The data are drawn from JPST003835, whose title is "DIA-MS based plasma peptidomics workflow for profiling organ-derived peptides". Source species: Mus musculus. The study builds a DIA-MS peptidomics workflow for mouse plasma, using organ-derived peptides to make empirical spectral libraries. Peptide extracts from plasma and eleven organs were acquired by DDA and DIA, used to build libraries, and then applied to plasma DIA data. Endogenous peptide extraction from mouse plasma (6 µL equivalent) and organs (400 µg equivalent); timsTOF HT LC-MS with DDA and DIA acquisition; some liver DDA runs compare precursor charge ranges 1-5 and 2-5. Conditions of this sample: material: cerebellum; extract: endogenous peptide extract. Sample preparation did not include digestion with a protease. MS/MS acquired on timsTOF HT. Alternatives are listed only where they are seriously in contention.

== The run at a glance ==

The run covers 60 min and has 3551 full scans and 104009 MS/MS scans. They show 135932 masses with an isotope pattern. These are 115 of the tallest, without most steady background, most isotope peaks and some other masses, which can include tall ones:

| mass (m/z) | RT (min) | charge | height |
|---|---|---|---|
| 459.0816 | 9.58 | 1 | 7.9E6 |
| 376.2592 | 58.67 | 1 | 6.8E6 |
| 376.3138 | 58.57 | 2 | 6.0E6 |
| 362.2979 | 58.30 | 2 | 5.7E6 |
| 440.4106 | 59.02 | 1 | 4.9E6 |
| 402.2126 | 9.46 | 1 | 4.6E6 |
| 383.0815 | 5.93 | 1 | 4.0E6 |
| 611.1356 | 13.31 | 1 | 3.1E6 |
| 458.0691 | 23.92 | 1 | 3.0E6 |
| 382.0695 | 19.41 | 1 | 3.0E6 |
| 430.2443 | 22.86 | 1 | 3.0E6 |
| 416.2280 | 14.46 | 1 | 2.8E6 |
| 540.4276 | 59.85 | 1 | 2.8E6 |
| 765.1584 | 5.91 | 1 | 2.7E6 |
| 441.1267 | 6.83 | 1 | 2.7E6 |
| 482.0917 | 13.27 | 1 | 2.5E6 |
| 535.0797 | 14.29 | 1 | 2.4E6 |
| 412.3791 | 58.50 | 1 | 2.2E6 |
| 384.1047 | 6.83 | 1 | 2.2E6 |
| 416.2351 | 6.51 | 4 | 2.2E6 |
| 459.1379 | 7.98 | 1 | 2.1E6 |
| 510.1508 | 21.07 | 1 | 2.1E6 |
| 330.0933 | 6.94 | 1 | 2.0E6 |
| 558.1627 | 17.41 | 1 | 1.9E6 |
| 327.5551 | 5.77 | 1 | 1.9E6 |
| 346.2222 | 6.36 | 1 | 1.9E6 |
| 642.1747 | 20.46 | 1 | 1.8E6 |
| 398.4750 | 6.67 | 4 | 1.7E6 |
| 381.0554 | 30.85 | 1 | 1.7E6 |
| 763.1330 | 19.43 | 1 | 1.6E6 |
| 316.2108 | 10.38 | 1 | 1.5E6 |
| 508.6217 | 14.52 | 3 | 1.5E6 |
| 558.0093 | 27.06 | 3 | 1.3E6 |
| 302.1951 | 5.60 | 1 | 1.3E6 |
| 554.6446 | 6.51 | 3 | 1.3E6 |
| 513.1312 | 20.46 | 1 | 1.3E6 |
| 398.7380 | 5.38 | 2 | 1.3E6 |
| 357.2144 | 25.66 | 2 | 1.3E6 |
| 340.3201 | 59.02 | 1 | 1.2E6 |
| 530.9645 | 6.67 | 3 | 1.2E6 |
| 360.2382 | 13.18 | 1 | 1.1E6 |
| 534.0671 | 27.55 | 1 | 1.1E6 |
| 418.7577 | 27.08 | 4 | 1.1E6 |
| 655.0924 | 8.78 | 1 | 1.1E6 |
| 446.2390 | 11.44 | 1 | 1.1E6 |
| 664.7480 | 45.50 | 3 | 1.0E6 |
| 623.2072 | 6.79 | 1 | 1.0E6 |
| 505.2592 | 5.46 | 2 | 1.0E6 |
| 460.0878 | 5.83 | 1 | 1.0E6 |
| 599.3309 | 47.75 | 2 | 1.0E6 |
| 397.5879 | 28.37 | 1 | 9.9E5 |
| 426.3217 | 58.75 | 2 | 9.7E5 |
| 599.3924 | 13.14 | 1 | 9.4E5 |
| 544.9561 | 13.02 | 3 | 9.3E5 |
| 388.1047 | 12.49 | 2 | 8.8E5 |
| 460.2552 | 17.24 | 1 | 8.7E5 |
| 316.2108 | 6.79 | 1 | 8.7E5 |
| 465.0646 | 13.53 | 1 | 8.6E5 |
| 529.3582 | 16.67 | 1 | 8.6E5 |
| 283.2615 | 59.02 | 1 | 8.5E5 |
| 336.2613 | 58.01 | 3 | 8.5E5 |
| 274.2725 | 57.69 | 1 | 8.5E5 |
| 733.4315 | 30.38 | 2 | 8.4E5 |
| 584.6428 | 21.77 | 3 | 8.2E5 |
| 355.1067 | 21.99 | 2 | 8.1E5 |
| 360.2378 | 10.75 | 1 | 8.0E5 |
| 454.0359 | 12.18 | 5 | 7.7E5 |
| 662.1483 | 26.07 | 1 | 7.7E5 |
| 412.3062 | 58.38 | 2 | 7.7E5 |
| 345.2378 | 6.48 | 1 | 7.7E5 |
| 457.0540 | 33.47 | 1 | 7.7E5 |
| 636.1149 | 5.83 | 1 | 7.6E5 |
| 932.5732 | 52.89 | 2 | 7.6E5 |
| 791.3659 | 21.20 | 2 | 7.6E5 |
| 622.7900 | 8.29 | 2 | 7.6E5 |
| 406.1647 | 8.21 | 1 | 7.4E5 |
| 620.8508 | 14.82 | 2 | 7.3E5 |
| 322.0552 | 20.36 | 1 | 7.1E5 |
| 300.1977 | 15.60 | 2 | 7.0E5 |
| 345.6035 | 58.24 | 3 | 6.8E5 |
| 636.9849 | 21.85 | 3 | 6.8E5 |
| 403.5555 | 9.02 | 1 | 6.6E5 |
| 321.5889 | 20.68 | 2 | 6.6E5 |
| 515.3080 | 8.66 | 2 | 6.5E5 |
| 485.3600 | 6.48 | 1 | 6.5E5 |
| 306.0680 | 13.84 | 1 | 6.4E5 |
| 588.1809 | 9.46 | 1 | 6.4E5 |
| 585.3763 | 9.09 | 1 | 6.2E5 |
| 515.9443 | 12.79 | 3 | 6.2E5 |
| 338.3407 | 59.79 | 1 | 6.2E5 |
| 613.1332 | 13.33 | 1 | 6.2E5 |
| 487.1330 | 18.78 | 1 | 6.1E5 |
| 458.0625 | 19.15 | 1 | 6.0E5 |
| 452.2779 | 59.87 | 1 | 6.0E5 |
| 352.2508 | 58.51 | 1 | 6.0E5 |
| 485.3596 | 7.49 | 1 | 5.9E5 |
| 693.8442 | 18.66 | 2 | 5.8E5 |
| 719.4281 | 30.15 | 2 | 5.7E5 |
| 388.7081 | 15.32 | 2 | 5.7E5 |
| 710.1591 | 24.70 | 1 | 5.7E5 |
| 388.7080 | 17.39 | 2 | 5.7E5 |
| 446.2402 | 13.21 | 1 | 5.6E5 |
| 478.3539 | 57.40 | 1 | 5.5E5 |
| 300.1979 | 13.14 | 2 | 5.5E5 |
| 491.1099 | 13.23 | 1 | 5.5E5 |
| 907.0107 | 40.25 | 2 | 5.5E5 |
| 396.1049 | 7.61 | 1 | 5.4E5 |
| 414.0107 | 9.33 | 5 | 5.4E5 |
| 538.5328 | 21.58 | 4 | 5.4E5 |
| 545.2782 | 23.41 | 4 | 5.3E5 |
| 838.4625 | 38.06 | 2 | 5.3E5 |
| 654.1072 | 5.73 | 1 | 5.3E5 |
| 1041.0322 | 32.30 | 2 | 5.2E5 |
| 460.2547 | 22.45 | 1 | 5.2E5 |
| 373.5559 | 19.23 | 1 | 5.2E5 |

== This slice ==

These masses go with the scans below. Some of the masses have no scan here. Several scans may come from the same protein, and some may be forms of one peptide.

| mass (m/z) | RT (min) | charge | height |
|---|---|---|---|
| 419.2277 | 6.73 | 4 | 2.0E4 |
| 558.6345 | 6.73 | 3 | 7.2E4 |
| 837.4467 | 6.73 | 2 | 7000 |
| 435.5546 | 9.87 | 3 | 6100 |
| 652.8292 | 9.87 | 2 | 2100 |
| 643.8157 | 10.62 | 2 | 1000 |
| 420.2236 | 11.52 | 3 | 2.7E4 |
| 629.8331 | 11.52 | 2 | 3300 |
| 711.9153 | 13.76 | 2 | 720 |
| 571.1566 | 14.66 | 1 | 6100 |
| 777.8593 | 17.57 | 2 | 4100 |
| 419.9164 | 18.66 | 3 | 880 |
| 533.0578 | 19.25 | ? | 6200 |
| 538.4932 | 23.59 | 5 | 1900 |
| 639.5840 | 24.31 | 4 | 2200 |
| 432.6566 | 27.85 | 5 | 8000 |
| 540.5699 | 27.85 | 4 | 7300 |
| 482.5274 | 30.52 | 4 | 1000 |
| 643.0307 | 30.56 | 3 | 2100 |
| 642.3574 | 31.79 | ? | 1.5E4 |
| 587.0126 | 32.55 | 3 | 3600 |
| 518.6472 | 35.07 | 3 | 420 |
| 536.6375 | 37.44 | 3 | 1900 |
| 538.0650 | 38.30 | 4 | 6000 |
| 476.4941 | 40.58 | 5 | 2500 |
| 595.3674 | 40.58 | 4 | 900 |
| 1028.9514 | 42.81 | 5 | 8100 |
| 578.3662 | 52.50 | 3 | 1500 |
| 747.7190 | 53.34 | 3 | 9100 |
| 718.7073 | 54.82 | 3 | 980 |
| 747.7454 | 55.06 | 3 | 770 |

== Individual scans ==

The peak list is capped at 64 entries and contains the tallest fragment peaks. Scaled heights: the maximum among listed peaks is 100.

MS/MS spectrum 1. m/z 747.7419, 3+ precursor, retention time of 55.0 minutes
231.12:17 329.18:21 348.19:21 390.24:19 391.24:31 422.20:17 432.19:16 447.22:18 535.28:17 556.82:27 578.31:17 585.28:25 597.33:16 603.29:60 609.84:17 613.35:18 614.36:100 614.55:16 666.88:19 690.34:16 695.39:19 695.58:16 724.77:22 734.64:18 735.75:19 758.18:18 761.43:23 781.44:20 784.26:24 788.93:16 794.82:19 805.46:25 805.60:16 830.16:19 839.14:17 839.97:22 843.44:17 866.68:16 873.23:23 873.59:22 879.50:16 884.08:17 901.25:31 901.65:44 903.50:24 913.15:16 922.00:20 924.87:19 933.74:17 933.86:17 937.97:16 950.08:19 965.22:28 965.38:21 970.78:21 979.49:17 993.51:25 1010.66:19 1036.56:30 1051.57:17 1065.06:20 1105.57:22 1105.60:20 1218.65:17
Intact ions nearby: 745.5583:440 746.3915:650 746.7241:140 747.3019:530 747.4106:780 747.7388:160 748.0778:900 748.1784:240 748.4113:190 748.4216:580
Hits:
- LGGTAYAIYLLAMAAFPKKQN | highly likely, 90%
Source protein: Cytochrome c oxidase subunit 7A2, mitochondrial (Cox7a2, P48771)
Ions assigned: 614.36 y5, 903.50 y8, 761.43 y6, 1105.57 y10, 839.97 y15++, 329.18 b4, 1218.65 y11, 609.84 y11++, 597.33 y5-NH3

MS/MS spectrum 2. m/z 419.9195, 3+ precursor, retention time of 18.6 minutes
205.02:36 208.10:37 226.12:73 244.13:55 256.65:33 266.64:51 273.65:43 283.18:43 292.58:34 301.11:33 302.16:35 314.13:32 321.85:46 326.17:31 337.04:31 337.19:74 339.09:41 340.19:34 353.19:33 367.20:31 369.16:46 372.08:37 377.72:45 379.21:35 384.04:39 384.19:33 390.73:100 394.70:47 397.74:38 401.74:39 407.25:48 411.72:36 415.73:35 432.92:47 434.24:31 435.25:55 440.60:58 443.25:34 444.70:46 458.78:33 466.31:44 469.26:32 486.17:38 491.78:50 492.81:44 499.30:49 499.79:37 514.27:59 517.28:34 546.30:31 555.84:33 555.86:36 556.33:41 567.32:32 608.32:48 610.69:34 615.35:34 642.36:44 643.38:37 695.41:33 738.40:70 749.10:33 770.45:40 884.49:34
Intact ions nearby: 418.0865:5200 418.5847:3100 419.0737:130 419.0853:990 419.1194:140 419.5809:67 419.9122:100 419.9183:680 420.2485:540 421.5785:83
Hits:
- FLLNKKFYGK | highly likely, 90%
Source protein: Ras GTPase-activating-like protein IQGAP1 (Iqgap1, Q9JKF1)
Ions assigned: 514.27 y4, 499.30 y8++, 642.36 y5, 770.45 y6, 884.49 y7, 555.84 y9++, 367.20 y3, 434.24 y7-NH3++

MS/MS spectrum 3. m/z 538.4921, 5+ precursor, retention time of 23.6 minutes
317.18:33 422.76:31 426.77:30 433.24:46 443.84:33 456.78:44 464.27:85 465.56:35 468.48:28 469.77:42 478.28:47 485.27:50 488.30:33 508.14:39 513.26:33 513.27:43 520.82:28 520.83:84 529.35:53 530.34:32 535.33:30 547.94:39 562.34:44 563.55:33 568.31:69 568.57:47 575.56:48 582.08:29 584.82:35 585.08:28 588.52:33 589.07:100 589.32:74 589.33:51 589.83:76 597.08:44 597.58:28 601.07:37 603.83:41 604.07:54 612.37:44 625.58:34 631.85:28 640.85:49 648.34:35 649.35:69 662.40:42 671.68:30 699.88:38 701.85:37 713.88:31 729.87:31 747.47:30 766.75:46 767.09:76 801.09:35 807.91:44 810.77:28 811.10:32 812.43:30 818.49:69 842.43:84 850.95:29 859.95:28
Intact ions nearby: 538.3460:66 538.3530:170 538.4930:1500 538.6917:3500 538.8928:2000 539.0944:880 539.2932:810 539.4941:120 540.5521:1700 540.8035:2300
Hits:
- ALRFTTKHLNDESTSKQIRAMLQ | highly likely, 90%
Source protein: CYFIP-related Rac1 interactor A (Cyria, Q8BHZ0)
Ions assigned: 842.43 b15-H2O++, 649.35 b11++, 818.49 b7, 478.28 b8++, 433.24 b11+++, 766.75 b20+++, 807.91 b14++, 488.30 b4, 713.88 b12++, 631.85 y11++

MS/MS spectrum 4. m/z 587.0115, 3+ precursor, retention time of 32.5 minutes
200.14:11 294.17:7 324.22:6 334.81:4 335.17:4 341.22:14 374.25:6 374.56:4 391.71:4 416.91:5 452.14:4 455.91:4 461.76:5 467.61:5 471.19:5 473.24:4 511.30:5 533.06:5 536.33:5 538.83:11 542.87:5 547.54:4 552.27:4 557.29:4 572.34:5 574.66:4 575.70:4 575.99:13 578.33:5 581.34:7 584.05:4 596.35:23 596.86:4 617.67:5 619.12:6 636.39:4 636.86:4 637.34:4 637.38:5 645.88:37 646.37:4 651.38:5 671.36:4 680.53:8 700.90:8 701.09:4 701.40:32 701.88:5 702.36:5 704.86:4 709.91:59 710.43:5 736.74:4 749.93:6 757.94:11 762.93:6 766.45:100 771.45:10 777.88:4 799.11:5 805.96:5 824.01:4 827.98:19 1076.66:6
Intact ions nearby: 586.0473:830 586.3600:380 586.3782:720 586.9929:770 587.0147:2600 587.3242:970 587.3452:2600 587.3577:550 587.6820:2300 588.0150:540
Hits:
- NLLQVDLTKRFGNLK | almost certain, 99%
Source protein: cAMP-dependent protein kinase catalytic subunit alpha (Prkaca, P05132) (or a close relative)
Ions assigned: 766.45 y13++, 709.91 y12++, 645.88 y11++, 701.40 y12-NH3++, 596.35 y10++, 341.22 b3, 200.14 a2, 538.83 y9++, 757.94 y13-NH3++, 700.90 y12-H2O++, 581.34 precursor-NH3+++, 1076.66 y9, 374.25 y3, 578.33 y5, 511.30 y13+++, 636.86 y11-H2O++

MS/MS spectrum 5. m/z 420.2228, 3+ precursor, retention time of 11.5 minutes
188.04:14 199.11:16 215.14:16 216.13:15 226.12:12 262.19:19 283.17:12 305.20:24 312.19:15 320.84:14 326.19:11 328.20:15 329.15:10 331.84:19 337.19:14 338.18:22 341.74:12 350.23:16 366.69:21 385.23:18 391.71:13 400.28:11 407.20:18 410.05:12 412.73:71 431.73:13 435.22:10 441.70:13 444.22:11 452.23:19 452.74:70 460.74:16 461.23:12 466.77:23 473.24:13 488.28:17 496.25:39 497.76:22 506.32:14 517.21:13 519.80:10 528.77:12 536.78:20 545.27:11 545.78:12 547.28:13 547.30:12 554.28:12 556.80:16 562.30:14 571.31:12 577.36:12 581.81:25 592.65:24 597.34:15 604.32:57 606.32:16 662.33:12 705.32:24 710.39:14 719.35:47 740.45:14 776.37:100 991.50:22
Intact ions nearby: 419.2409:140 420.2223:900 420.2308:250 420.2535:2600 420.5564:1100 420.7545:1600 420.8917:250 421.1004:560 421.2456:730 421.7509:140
Hits:
- PAVSKGDGMRGLA | almost certain, 99%
Source protein: AP-2 complex subunit alpha-2 (Ap2a2, P17427) (or a close relative)
Ions assigned: 776.37 y8, 452.74 y9++, 604.32 y6, 719.35 y7, 496.25 y10++, 991.50 y10, 536.78 y11-H2O++, 337.19 b4-H2O, 528.77 b11++, 545.78 y11++, 547.30 y5, 444.22 y9-NH3++

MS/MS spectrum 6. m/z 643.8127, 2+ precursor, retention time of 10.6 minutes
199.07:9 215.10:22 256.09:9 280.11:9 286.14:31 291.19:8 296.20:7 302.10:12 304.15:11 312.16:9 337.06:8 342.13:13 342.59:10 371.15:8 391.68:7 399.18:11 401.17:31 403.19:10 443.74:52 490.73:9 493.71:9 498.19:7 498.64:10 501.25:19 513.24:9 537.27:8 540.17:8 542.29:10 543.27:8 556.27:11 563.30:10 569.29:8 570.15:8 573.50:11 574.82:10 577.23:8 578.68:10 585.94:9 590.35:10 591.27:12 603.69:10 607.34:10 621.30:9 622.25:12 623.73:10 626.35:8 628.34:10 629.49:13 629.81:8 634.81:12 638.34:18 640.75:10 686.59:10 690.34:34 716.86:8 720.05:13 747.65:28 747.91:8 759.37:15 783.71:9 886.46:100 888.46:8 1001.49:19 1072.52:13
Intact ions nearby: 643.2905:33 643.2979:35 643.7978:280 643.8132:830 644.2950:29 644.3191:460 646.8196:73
Hits:
- VDADPVVDNSQK | highly likely, 90%
Source protein: Cytosolic acyl coenzyme A thioester hydrolase (Acot7, Q91V12)
Ions assigned: 886.46 y8, 443.74 y8++, 690.34 y6, 401.17 b4, 286.14 b3, 215.10 b2, 501.25 y9++, 1001.49 y9, 1072.52 y10, 302.10 internal DAD, 591.27 y5, 634.81 precursor-H2O++, 312.16 internal DPV, 296.20 internal PVV

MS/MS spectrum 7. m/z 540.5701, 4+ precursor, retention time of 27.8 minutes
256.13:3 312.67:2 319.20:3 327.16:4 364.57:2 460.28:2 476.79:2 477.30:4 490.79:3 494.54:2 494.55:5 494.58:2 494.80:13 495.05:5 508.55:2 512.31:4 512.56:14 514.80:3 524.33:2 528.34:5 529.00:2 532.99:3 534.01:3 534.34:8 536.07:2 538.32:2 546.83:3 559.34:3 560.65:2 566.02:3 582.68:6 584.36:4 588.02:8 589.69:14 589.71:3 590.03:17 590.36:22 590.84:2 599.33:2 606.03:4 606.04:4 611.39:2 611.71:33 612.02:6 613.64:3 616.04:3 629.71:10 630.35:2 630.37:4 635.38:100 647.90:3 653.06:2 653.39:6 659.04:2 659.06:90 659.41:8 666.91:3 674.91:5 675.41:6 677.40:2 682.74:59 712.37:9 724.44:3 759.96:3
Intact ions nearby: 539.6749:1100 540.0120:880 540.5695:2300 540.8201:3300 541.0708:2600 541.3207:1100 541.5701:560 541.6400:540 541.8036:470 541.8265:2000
Hits:
- [+42.0106]-AAAAASRAVGAKLGLREIRVH | almost certain, 99%
Source protein: NADH dehydrogenase [ubiquinone] 1 alpha subcomplex subunit 2 (Ndufa2, Q9CQ75)
Ions assigned: 635.38 y18+++, 659.06 y19+++, 682.74 y20+++, 611.71 y17+++, 712.37 b8, 588.02 y16+++, 675.41 y12++ isotope, 674.91 y12++, 512.31 y20++++, 327.16 b4, 759.96 y14++, 724.44 y13++, 256.13 b3, 546.83 y9++, 494.54 y19++++, 590.84 b13++, 536.07 precursor-H2O++++, 524.33 y4, 538.32 y9-NH3++

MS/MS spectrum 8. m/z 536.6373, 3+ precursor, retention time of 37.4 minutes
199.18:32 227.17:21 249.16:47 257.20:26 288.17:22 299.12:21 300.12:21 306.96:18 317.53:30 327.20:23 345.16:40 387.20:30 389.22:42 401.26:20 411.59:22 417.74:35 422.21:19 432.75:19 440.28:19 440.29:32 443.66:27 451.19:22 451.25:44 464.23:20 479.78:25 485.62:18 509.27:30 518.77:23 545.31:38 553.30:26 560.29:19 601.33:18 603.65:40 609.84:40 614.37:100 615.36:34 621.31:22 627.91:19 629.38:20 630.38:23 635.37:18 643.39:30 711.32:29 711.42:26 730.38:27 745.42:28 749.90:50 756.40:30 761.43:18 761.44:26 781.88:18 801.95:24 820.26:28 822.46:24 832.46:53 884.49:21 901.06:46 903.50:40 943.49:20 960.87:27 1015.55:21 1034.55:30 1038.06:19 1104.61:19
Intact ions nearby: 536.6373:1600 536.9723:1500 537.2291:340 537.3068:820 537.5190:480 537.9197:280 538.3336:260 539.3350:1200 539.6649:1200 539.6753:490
Compared with scan 1, the neutral mass is about 633.31 Da lighter. The peaks in common include that scan's y5, y6, y8 and y11++.
Hits:
- IYLLAMAAFPKKQN | almost certain, 99%
Source protein: Cytochrome c oxidase subunit 7A2, mitochondrial (Cox7a2, P48771)
Ions assigned: 614.37 y5, 832.46 y7, 249.16 a2, 389.22 y3, 345.16 internal AMAA, 609.84 y11++, 903.50 y8, 1034.55 y9, 509.27 y9-NH3++, 553.30 y10++, 601.33 y11-NH3++, 761.43 y6

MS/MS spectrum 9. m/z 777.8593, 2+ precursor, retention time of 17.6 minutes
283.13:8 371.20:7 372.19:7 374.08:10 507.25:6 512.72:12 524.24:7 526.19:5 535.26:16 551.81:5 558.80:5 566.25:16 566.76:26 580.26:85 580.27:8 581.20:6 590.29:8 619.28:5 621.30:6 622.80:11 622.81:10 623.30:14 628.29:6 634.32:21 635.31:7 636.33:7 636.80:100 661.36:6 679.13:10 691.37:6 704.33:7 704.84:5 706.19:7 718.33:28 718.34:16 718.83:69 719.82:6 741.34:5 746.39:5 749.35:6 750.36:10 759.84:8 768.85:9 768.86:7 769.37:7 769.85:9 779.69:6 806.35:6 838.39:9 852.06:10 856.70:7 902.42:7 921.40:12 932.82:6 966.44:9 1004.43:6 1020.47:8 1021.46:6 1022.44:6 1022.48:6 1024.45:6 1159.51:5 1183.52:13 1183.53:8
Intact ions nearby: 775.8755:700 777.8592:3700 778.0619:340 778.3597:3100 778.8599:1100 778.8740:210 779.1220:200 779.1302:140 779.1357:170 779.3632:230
Hits:
- [+42.0106]-SGGKYVDSEGHLYT | almost certain, 99%
Source protein: Caveolin-1 (Cav1, P49817)
Ions assigned: 636.80 b12++, 580.26 b11++, 718.33 b13++, 634.32 b6, 535.26 b5, 1183.52 y10, 921.40 y8, 768.85 precursor-H2O++, 283.13 y2, 1020.47 y9, 590.29 y5, 372.19 b4, 704.33 y13-H2O++, 628.29 b12-NH3++, 1004.43 b10-H2O, 749.35 b7, 1022.44 b10, 806.35 y7, 1159.51 b11

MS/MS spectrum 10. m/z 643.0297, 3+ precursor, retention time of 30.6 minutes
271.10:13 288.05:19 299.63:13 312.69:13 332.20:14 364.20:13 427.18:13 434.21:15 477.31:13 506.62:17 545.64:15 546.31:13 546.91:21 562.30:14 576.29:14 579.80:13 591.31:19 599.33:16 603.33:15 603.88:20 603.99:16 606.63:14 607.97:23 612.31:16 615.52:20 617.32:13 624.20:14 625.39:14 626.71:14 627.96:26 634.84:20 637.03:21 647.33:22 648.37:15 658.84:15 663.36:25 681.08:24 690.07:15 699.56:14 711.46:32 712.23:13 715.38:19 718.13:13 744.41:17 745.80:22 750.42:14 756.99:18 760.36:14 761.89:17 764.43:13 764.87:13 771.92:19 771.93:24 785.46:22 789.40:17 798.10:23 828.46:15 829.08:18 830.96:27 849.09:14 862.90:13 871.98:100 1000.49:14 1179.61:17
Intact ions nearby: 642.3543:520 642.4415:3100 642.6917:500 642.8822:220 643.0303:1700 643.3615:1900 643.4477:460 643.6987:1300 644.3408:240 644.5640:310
Hits:
- AISLIIHHDSEPNLLVR | highly likely, 90%
Source protein: AP-2 complex subunit alpha-2 (Ap2a2, P17427)
Ions assigned: 871.98 y15++, 711.46 y6, 771.93 y13++, 637.03 precursor-H2O+++, 715.38 y12++, 761.89 b14-H2O++, 1179.61 y10, 658.84 y11++, 828.46 y14++

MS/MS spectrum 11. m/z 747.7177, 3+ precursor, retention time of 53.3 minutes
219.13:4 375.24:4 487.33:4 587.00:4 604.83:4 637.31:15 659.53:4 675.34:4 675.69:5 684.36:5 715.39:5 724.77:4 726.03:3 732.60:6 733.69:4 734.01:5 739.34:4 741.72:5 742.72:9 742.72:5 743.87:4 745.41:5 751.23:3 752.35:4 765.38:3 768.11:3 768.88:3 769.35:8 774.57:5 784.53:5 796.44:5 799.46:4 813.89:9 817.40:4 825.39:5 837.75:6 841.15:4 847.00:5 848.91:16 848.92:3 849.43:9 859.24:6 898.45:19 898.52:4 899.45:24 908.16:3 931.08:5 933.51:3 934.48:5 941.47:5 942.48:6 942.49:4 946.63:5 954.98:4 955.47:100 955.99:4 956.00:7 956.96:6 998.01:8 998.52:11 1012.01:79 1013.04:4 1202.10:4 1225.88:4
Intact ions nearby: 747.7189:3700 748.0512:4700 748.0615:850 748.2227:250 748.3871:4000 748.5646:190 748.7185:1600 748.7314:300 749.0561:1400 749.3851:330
Hits:
- IFLLGHDIDFGHMEAVNLLS | highly likely, 90%
Source protein: AP-2 complex subunit alpha-2 (Ap2a2, P17427) (or a close relative)
Ions assigned: 955.47 b17++, 1012.01 b18++, 898.45 b16++, 848.91 b15++, 745.41 y7, 741.72 precursor-H2O+++, 796.44 b7, 487.33 b4, 219.13 y2

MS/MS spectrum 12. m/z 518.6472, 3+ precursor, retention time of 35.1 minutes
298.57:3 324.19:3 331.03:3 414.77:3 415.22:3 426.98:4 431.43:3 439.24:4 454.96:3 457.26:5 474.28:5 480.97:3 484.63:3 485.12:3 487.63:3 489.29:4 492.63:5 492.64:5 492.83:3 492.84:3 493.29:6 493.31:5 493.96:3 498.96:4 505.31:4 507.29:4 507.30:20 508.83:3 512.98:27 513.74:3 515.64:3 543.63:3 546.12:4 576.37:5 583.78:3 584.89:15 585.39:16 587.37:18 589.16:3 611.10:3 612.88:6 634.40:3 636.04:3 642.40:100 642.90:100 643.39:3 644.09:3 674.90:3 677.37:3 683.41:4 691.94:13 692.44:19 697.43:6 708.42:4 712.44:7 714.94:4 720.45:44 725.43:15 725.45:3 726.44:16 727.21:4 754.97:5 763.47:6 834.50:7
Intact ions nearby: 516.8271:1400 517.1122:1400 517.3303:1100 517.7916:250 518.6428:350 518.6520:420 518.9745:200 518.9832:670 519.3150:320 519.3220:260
Hits:
- NGVDALRLKLWLR | almost certain, 99%
Source protein: N-alpha-acetyltransferase 30 (Naa30, Q8CES0)
Ions assigned: 642.90 y10++ isotope, 642.40 y10++, 720.45 y12++, 512.98 precursor-NH3+++, 692.44 y11++ isotope, 587.37 y4, 585.39 y9++ isotope, 584.89 y9++, 691.94 y11++, 474.28 y3, 576.37 y9-NH3++, 457.26 y3-NH3, 683.41 y11-NH3++, 414.77 y6++, 492.83 y7++

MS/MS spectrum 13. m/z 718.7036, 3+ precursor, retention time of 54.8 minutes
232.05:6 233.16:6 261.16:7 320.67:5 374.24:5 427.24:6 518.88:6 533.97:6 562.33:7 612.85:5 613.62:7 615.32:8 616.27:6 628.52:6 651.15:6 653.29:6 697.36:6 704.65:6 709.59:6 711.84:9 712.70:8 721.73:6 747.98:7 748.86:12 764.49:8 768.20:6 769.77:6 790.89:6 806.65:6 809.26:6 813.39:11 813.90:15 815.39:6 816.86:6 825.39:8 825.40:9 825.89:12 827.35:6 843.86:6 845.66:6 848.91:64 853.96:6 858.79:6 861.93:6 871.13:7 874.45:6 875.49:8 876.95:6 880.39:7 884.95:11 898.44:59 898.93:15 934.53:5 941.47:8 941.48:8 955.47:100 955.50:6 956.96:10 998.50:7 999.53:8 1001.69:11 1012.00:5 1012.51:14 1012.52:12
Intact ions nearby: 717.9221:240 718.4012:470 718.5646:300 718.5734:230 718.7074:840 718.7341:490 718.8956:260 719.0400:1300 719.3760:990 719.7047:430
Relative to scan 11, the neutral mass is about 87.04 Da lighter. Recurring here: scan 11's b15++, b16++, b17++ and b18++.
Hits:
- IFLLGHDIDFGHMEAVNLL | highly likely, 90%
Source protein: AP-2 complex subunit alpha-2 (Ap2a2, P17427) (or a close relative)
Ions assigned: 955.47 b17++, 848.91 b15++, 898.44 b16++, 1012.51 y18-NH3++, 748.86 b13++, 825.89 y15-NH3++, 813.39 b14++, 712.70 precursor-H2O+++, 825.39 y15-H2O++, 261.16 b2, 374.24 b3, 1012.00 b18++

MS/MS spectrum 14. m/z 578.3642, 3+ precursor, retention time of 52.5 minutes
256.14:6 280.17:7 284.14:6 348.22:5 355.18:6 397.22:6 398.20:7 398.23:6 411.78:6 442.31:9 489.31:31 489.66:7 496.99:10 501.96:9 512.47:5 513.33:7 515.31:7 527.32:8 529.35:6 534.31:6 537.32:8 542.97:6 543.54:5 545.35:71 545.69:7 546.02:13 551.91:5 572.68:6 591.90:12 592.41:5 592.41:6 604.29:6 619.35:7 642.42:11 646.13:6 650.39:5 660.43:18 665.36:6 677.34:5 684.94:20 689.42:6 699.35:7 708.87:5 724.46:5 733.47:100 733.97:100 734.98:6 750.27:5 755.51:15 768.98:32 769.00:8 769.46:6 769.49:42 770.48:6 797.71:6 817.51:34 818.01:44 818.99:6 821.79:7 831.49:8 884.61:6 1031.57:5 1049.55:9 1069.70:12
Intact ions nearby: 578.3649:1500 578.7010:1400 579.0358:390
Hits:
- VPAPWLSVKLLRLLQ | almost certain, 99%
Source protein: AP-2 complex subunit alpha-2 (Ap2a2, P17427) (or a close relative)
Ions assigned: 733.97 y12++ isotope, 733.47 y12++, 545.35 y14+++, 818.01 y14++ isotope, 817.51 y14++, 768.98 y13++, 489.31 y12+++, 684.94 y11++, 755.51 y6, 591.90 y10++, 1069.70 y9, 642.42 y5, 442.31 y7++, 529.35 y4, 724.46 y12-H2O++

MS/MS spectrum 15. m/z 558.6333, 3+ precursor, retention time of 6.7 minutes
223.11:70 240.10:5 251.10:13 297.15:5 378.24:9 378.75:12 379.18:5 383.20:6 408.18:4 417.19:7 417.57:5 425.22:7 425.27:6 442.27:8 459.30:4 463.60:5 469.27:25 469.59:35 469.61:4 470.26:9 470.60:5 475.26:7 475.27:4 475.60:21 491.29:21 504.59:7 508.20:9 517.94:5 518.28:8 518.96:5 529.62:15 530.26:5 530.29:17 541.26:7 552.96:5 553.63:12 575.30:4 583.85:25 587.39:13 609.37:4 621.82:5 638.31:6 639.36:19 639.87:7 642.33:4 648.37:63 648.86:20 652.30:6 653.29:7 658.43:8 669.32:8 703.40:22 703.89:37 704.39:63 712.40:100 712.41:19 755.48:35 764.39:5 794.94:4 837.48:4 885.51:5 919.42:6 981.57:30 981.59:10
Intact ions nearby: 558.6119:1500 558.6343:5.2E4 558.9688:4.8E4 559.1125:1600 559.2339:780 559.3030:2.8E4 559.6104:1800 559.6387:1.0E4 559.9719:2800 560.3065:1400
Hits:
- SYQEGKPEPAKQALK | almost certain, 99%
Source protein: Succinate dehydrogenase assembly factor 4, mitochondrial (Sdhaf4, Q8BTE0)
Ions assigned: 712.40 y13++, 223.11 a2, 648.37 y12++, 703.89 y13-NH3++, 755.48 y7, 981.57 y9, 583.85 y11++, 703.40 y13-H2O++, 491.29 y9++, 639.36 y12-H2O++, 529.62 y14+++, 587.39 y5, 251.10 b2, 508.20 b4, 378.24 y7++, 658.43 y6, 442.27 y4-NH3, 919.42 b8, 552.96 precursor-NH3+++, 764.39 b14++, 475.27 y13+++, 609.37 internal PAKQAL, 459.30 y4

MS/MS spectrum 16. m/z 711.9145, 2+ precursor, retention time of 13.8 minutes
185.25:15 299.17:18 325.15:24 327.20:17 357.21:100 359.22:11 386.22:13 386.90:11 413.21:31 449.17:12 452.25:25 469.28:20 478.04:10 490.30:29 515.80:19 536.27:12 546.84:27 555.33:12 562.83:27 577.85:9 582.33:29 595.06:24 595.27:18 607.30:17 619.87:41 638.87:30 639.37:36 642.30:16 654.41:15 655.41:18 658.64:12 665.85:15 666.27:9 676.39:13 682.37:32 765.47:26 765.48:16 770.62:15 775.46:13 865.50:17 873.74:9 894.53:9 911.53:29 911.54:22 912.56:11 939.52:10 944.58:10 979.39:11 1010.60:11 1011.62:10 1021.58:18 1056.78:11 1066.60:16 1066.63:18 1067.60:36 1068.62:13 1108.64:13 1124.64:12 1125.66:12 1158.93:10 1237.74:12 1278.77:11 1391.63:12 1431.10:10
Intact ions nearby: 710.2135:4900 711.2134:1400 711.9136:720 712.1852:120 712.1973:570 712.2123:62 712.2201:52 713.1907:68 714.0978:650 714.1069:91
Hits:
- ANLNVQARAKPLQ | almost certain, 99%
Source protein: BTB/POZ domain-containing protein 8 (Btbd8, D3YUB6)
Ions assigned: 357.21 y3, 639.37 b12++ isotope, 413.21 b4, 638.87 b12++, 582.33 b11++, 562.83 y10++, 911.54 y8, 299.17 b3, 1066.63 b10, 327.20 internal LNV, 676.39 y12++, 1237.74 y11, 1124.64 y10, 1010.60 y9, 894.53 y8-NH3

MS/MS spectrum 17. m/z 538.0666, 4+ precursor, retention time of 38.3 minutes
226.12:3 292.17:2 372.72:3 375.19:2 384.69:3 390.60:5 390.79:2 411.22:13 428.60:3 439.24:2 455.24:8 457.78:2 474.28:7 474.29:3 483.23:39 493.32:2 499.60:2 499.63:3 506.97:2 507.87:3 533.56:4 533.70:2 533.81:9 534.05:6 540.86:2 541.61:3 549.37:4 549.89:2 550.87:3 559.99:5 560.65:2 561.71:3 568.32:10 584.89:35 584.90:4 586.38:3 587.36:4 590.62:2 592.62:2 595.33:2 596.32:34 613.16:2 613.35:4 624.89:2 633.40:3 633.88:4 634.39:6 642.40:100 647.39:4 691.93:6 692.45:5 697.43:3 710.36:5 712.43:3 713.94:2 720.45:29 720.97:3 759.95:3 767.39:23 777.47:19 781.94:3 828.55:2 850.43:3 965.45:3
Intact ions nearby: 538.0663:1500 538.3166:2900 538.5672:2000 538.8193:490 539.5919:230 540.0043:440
Against scan 12, this peptide measures about 595.32 Da heavier. Shared peaks include that scan's y3, y4, y9++, y10++, y11++ and y12++.
Hits:
- RYYLNGVDALRLKLWLR | almost certain, 99%
Source protein: N-alpha-acetyltransferase 30 (Naa30, Q8CES0)
Ions assigned: 642.40 y10++, 483.23 b3, 584.89 y9++, 596.32 b4, 720.45 y12++, 767.39 b6, 777.47 y13++, 568.32 a4, 533.81 precursor-NH3++++, 455.24 a3, 474.28 y3, 691.93 y11++, 534.05 precursor-NH3++++ isotope, 710.36 b5, 587.36 y4, 633.88 y10-NH3++, 533.56 precursor-H2O++++, 549.37 y8++, 428.60 y10+++, 781.94 b13++, 633.40 y10-H2O++, 375.19 b6-H2O++, 828.55 y6, 540.86 y8-NH3++, 292.17 a2

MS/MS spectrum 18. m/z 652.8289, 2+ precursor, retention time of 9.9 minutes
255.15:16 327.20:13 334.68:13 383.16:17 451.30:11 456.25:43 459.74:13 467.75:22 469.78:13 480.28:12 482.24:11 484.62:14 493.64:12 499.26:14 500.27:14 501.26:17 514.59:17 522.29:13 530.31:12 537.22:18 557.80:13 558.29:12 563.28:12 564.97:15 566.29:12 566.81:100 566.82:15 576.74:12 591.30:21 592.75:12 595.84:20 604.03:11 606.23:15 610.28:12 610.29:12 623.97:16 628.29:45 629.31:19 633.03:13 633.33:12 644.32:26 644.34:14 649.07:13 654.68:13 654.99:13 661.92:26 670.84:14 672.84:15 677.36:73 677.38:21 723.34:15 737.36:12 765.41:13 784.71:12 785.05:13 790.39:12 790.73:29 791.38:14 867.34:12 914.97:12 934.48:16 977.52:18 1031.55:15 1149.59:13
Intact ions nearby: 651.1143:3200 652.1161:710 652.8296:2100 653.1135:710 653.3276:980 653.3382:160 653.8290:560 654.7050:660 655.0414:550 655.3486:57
Hits:
- GDPTKEPEPVVH | highly likely, 90%
Source protein: NADH dehydrogenase [ubiquinone] 1 beta subcomplex subunit 8, mitochondrial (Ndufb8, Q9D6J5)
Ions assigned: 566.81 y10++, 677.36 y6, 628.29 b6, 456.25 internal PTKE, 644.32 precursor-NH3++, 467.75 y8++, 934.48 y8, 499.26 b5, 327.20 internal PTK, 557.80 y10-H2O++, 1149.59 b11, 558.29 y10-NH3++, 566.29 b11-H2O++, 610.29 b6-H2O

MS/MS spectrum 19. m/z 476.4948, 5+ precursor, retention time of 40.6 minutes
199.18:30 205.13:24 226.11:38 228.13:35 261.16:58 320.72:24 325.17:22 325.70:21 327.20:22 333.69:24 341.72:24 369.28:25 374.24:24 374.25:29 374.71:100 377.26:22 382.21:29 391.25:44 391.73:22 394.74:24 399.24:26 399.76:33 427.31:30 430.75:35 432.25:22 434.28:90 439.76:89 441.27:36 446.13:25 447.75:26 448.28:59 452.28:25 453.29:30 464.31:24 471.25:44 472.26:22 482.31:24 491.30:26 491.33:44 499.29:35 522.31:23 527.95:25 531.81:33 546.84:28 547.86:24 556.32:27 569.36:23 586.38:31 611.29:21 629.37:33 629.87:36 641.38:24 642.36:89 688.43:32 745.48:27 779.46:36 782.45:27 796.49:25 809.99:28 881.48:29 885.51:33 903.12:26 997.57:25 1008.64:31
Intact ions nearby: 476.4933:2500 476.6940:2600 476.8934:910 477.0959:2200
Hits:
- RAKVNVNLLIFLLNKKFYGK | highly likely, 90%
Source protein: Ras GTPase-activating-like protein IQGAP1 (Iqgap1, Q9JKF1)
Ions assigned: 439.76 b8-NH3++, 642.36 y5, 448.28 b8++, 629.87 y10++ isotope, 499.29 y8++, 629.37 y10++, 1008.64 b9, 796.49 b14-NH3++, 997.57 y8, 374.24 internal LIF, 569.36 b5, 327.20 internal VNL, 391.73 b7++, 325.70 b6-H2O++

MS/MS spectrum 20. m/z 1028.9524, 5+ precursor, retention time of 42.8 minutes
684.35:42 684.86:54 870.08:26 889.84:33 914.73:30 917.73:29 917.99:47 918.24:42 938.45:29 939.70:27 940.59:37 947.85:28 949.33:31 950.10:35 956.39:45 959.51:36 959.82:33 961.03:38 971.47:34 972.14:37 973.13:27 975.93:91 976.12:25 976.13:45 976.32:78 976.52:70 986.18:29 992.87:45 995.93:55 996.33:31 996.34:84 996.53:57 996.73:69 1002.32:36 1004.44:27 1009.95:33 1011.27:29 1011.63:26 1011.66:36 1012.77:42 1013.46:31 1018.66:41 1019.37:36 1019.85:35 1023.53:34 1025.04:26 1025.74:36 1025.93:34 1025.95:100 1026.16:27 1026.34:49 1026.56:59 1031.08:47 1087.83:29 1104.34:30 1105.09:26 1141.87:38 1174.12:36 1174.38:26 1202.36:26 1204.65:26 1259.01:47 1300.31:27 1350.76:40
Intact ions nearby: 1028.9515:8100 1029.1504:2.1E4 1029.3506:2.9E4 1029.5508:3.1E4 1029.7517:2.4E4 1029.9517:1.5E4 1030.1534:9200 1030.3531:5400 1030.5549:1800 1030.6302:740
Hits: no confident match

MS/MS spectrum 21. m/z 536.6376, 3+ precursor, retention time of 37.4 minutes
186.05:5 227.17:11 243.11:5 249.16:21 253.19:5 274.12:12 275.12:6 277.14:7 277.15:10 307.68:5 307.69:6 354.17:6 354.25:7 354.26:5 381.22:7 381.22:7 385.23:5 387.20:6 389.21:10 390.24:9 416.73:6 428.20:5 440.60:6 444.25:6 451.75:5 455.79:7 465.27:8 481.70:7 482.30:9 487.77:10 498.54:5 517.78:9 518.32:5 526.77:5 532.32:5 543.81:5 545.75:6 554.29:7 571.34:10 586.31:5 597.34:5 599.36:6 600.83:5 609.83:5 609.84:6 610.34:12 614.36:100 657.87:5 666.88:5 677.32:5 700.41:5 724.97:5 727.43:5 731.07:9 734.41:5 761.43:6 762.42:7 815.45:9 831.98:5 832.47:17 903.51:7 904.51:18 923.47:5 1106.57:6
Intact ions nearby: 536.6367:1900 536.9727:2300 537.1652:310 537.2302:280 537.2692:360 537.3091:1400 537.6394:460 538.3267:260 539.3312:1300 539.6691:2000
Same precursor as scan 8 and at about the same time. Recurring here: scan 8's y3, y5, y6, y7, y8 and y11++.
Hits:
- IYLLAMAAFPKKQN | almost certain, 99%
Source protein: Cytochrome c oxidase subunit 7A2, mitochondrial (Cox7a2, P48771)
Ions assigned: 614.36 y5, 249.16 a2, 832.47 y7, 274.12 internal AMA, 610.34 b11++, 277.15 b2, 389.21 y3, 815.45 y7-NH3, 390.24 b3, 517.78 y9++, 354.25 internal PKK, 381.22 y6++, 903.51 y8, 609.84 y11++, 761.43 y6, 416.73 y7++, 307.69 y5++, 657.87 y12-NH3++, 597.34 y5-NH3

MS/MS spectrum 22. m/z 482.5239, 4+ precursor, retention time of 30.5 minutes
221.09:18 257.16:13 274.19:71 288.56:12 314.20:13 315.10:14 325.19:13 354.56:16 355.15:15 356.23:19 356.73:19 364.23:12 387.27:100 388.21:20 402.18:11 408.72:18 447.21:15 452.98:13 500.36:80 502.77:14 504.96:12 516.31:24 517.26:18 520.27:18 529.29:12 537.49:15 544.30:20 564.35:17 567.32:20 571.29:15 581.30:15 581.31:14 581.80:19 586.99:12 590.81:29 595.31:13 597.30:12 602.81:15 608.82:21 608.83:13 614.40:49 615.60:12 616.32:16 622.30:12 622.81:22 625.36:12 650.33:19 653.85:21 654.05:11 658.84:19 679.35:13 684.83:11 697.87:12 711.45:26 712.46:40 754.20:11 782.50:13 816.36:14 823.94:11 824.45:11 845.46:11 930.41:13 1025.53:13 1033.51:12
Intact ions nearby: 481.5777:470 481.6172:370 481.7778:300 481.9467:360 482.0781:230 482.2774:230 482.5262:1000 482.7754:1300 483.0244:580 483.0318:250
Hits:
- AISLIIHHDSEPNLLVR | highly likely, 90%
Source protein: AP-2 complex subunit alpha-2 (Ap2a2, P17427)
Ions assigned: 387.27 y3, 500.36 y4, 274.19 y2, 614.40 y5, 711.45 y6, 608.82 b11++, 544.30 b10++, 388.21 internal IHH, 650.33 y11-NH3++, 581.80 y10-NH3++, 356.23 y6++, 658.84 y11++, 581.30 y10-H2O++, 1025.53 y9-NH3, 325.19 internal PNL, 257.16 y2-NH3, 364.23 internal IIH

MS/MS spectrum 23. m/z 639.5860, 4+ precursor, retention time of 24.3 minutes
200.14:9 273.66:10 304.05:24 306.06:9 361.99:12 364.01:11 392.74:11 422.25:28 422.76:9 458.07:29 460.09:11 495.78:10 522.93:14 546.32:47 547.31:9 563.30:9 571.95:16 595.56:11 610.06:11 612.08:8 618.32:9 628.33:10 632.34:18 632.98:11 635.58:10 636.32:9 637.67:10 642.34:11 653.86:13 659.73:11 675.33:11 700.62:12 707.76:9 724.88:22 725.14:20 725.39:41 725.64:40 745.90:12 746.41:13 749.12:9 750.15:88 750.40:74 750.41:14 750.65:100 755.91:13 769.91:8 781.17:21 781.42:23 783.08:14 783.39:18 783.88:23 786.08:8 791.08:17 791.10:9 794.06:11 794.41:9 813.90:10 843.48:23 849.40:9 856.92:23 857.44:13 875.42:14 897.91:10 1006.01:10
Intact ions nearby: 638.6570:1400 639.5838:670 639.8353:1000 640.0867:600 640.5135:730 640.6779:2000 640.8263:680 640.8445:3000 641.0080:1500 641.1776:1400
Hits: none found

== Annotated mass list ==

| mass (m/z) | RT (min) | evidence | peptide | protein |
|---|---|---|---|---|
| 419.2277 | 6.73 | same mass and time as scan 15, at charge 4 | SYQEGKPEPAKQALK | Sdhaf4 |
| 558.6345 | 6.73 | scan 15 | SYQEGKPEPAKQALK | Sdhaf4 |
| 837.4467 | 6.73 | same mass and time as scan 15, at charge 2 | SYQEGKPEPAKQALK | Sdhaf4 |
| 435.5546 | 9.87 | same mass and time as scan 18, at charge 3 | GDPTKEPEPVVH | Ndufb8 |
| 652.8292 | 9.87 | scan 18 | GDPTKEPEPVVH | Ndufb8 |
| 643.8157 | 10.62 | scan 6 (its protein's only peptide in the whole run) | VDADPVVDNSQK | Acot7 (rests on one peptide) |
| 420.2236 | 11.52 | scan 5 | PAVSKGDGMRGLA | Ap2a2 (or a close relative) |
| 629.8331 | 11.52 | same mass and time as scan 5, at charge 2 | PAVSKGDGMRGLA | Ap2a2 (or a close relative) |
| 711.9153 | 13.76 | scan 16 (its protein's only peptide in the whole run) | ANLNVQARAKPLQ | Btbd8 (rests on one peptide) |
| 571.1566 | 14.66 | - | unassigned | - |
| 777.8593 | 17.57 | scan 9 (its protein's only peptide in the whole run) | [+42.0106]-SGGKYVDSEGHLYT | Cav1 (rests on one peptide) |
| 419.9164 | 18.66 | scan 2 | FLLNKKFYGK | Iqgap1 |
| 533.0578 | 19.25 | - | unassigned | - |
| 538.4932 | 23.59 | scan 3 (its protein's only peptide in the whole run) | ALRFTTKHLNDESTSKQIRAMLQ | Cyria (rests on one peptide) |
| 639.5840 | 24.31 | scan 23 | unassigned | - |
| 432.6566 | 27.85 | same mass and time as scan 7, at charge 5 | [+42.0106]-AAAAASRAVGAKLGLREIRVH | Ndufa2 |
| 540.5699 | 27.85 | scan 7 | [+42.0106]-AAAAASRAVGAKLGLREIRVH | Ndufa2 |
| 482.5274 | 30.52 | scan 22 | AISLIIHHDSEPNLLVR | Ap2a2 |
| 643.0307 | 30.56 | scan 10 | AISLIIHHDSEPNLLVR | Ap2a2 |
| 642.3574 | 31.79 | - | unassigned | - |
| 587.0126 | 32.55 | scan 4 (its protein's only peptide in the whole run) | NLLQVDLTKRFGNLK | Prkaca (or a close relative) (rests on one peptide) |
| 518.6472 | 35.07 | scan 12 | NGVDALRLKLWLR | Naa30 |
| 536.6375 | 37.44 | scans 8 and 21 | IYLLAMAAFPKKQN | Cox7a2 |
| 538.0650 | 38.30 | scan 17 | RYYLNGVDALRLKLWLR | Naa30 |
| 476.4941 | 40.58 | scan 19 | RAKVNVNLLIFLLNKKFYGK | Iqgap1 |
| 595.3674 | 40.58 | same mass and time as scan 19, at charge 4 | RAKVNVNLLIFLLNKKFYGK | Iqgap1 |
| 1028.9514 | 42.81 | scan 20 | unassigned | - |
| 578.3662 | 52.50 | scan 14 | VPAPWLSVKLLRLLQ | Ap2a2 (or a close relative) |
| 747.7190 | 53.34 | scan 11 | IFLLGHDIDFGHMEAVNLLS | Ap2a2 (or a close relative) |
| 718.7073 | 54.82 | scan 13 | IFLLGHDIDFGHMEAVNLL | Ap2a2 (or a close relative) |
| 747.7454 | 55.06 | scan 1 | LGGTAYAIYLLAMAAFPKKQN | Cox7a2 |

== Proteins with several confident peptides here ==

- Scans 1, 8 and 21: 2 peptides of Cytochrome c oxidase subunit 7A2, mitochondrial (Cox7a2, P48771). These scans cover residues 63-83 of its 83 residues.
- Scans 2 and 19: 2 peptides of Ras GTPase-activating-like protein IQGAP1 (Iqgap1, Q9JKF1). These scans cover residues 1638-1657 of its 1657 residues.
- Scans 5, 10, 11, 13, 14 and 22: 5 peptides of AP-2 complex subunit alpha-2 (Ap2a2, P17427). These scans cover residues 2-14, 65-84, 252-266 and 312-328 of its 938 residues. 4 of the peptides could also come from a close relative.
- Scans 12 and 17: 2 peptides of N-alpha-acetyltransferase 30 (Naa30, Q8CES0). These scans cover residues 348-364 of its 364 residues.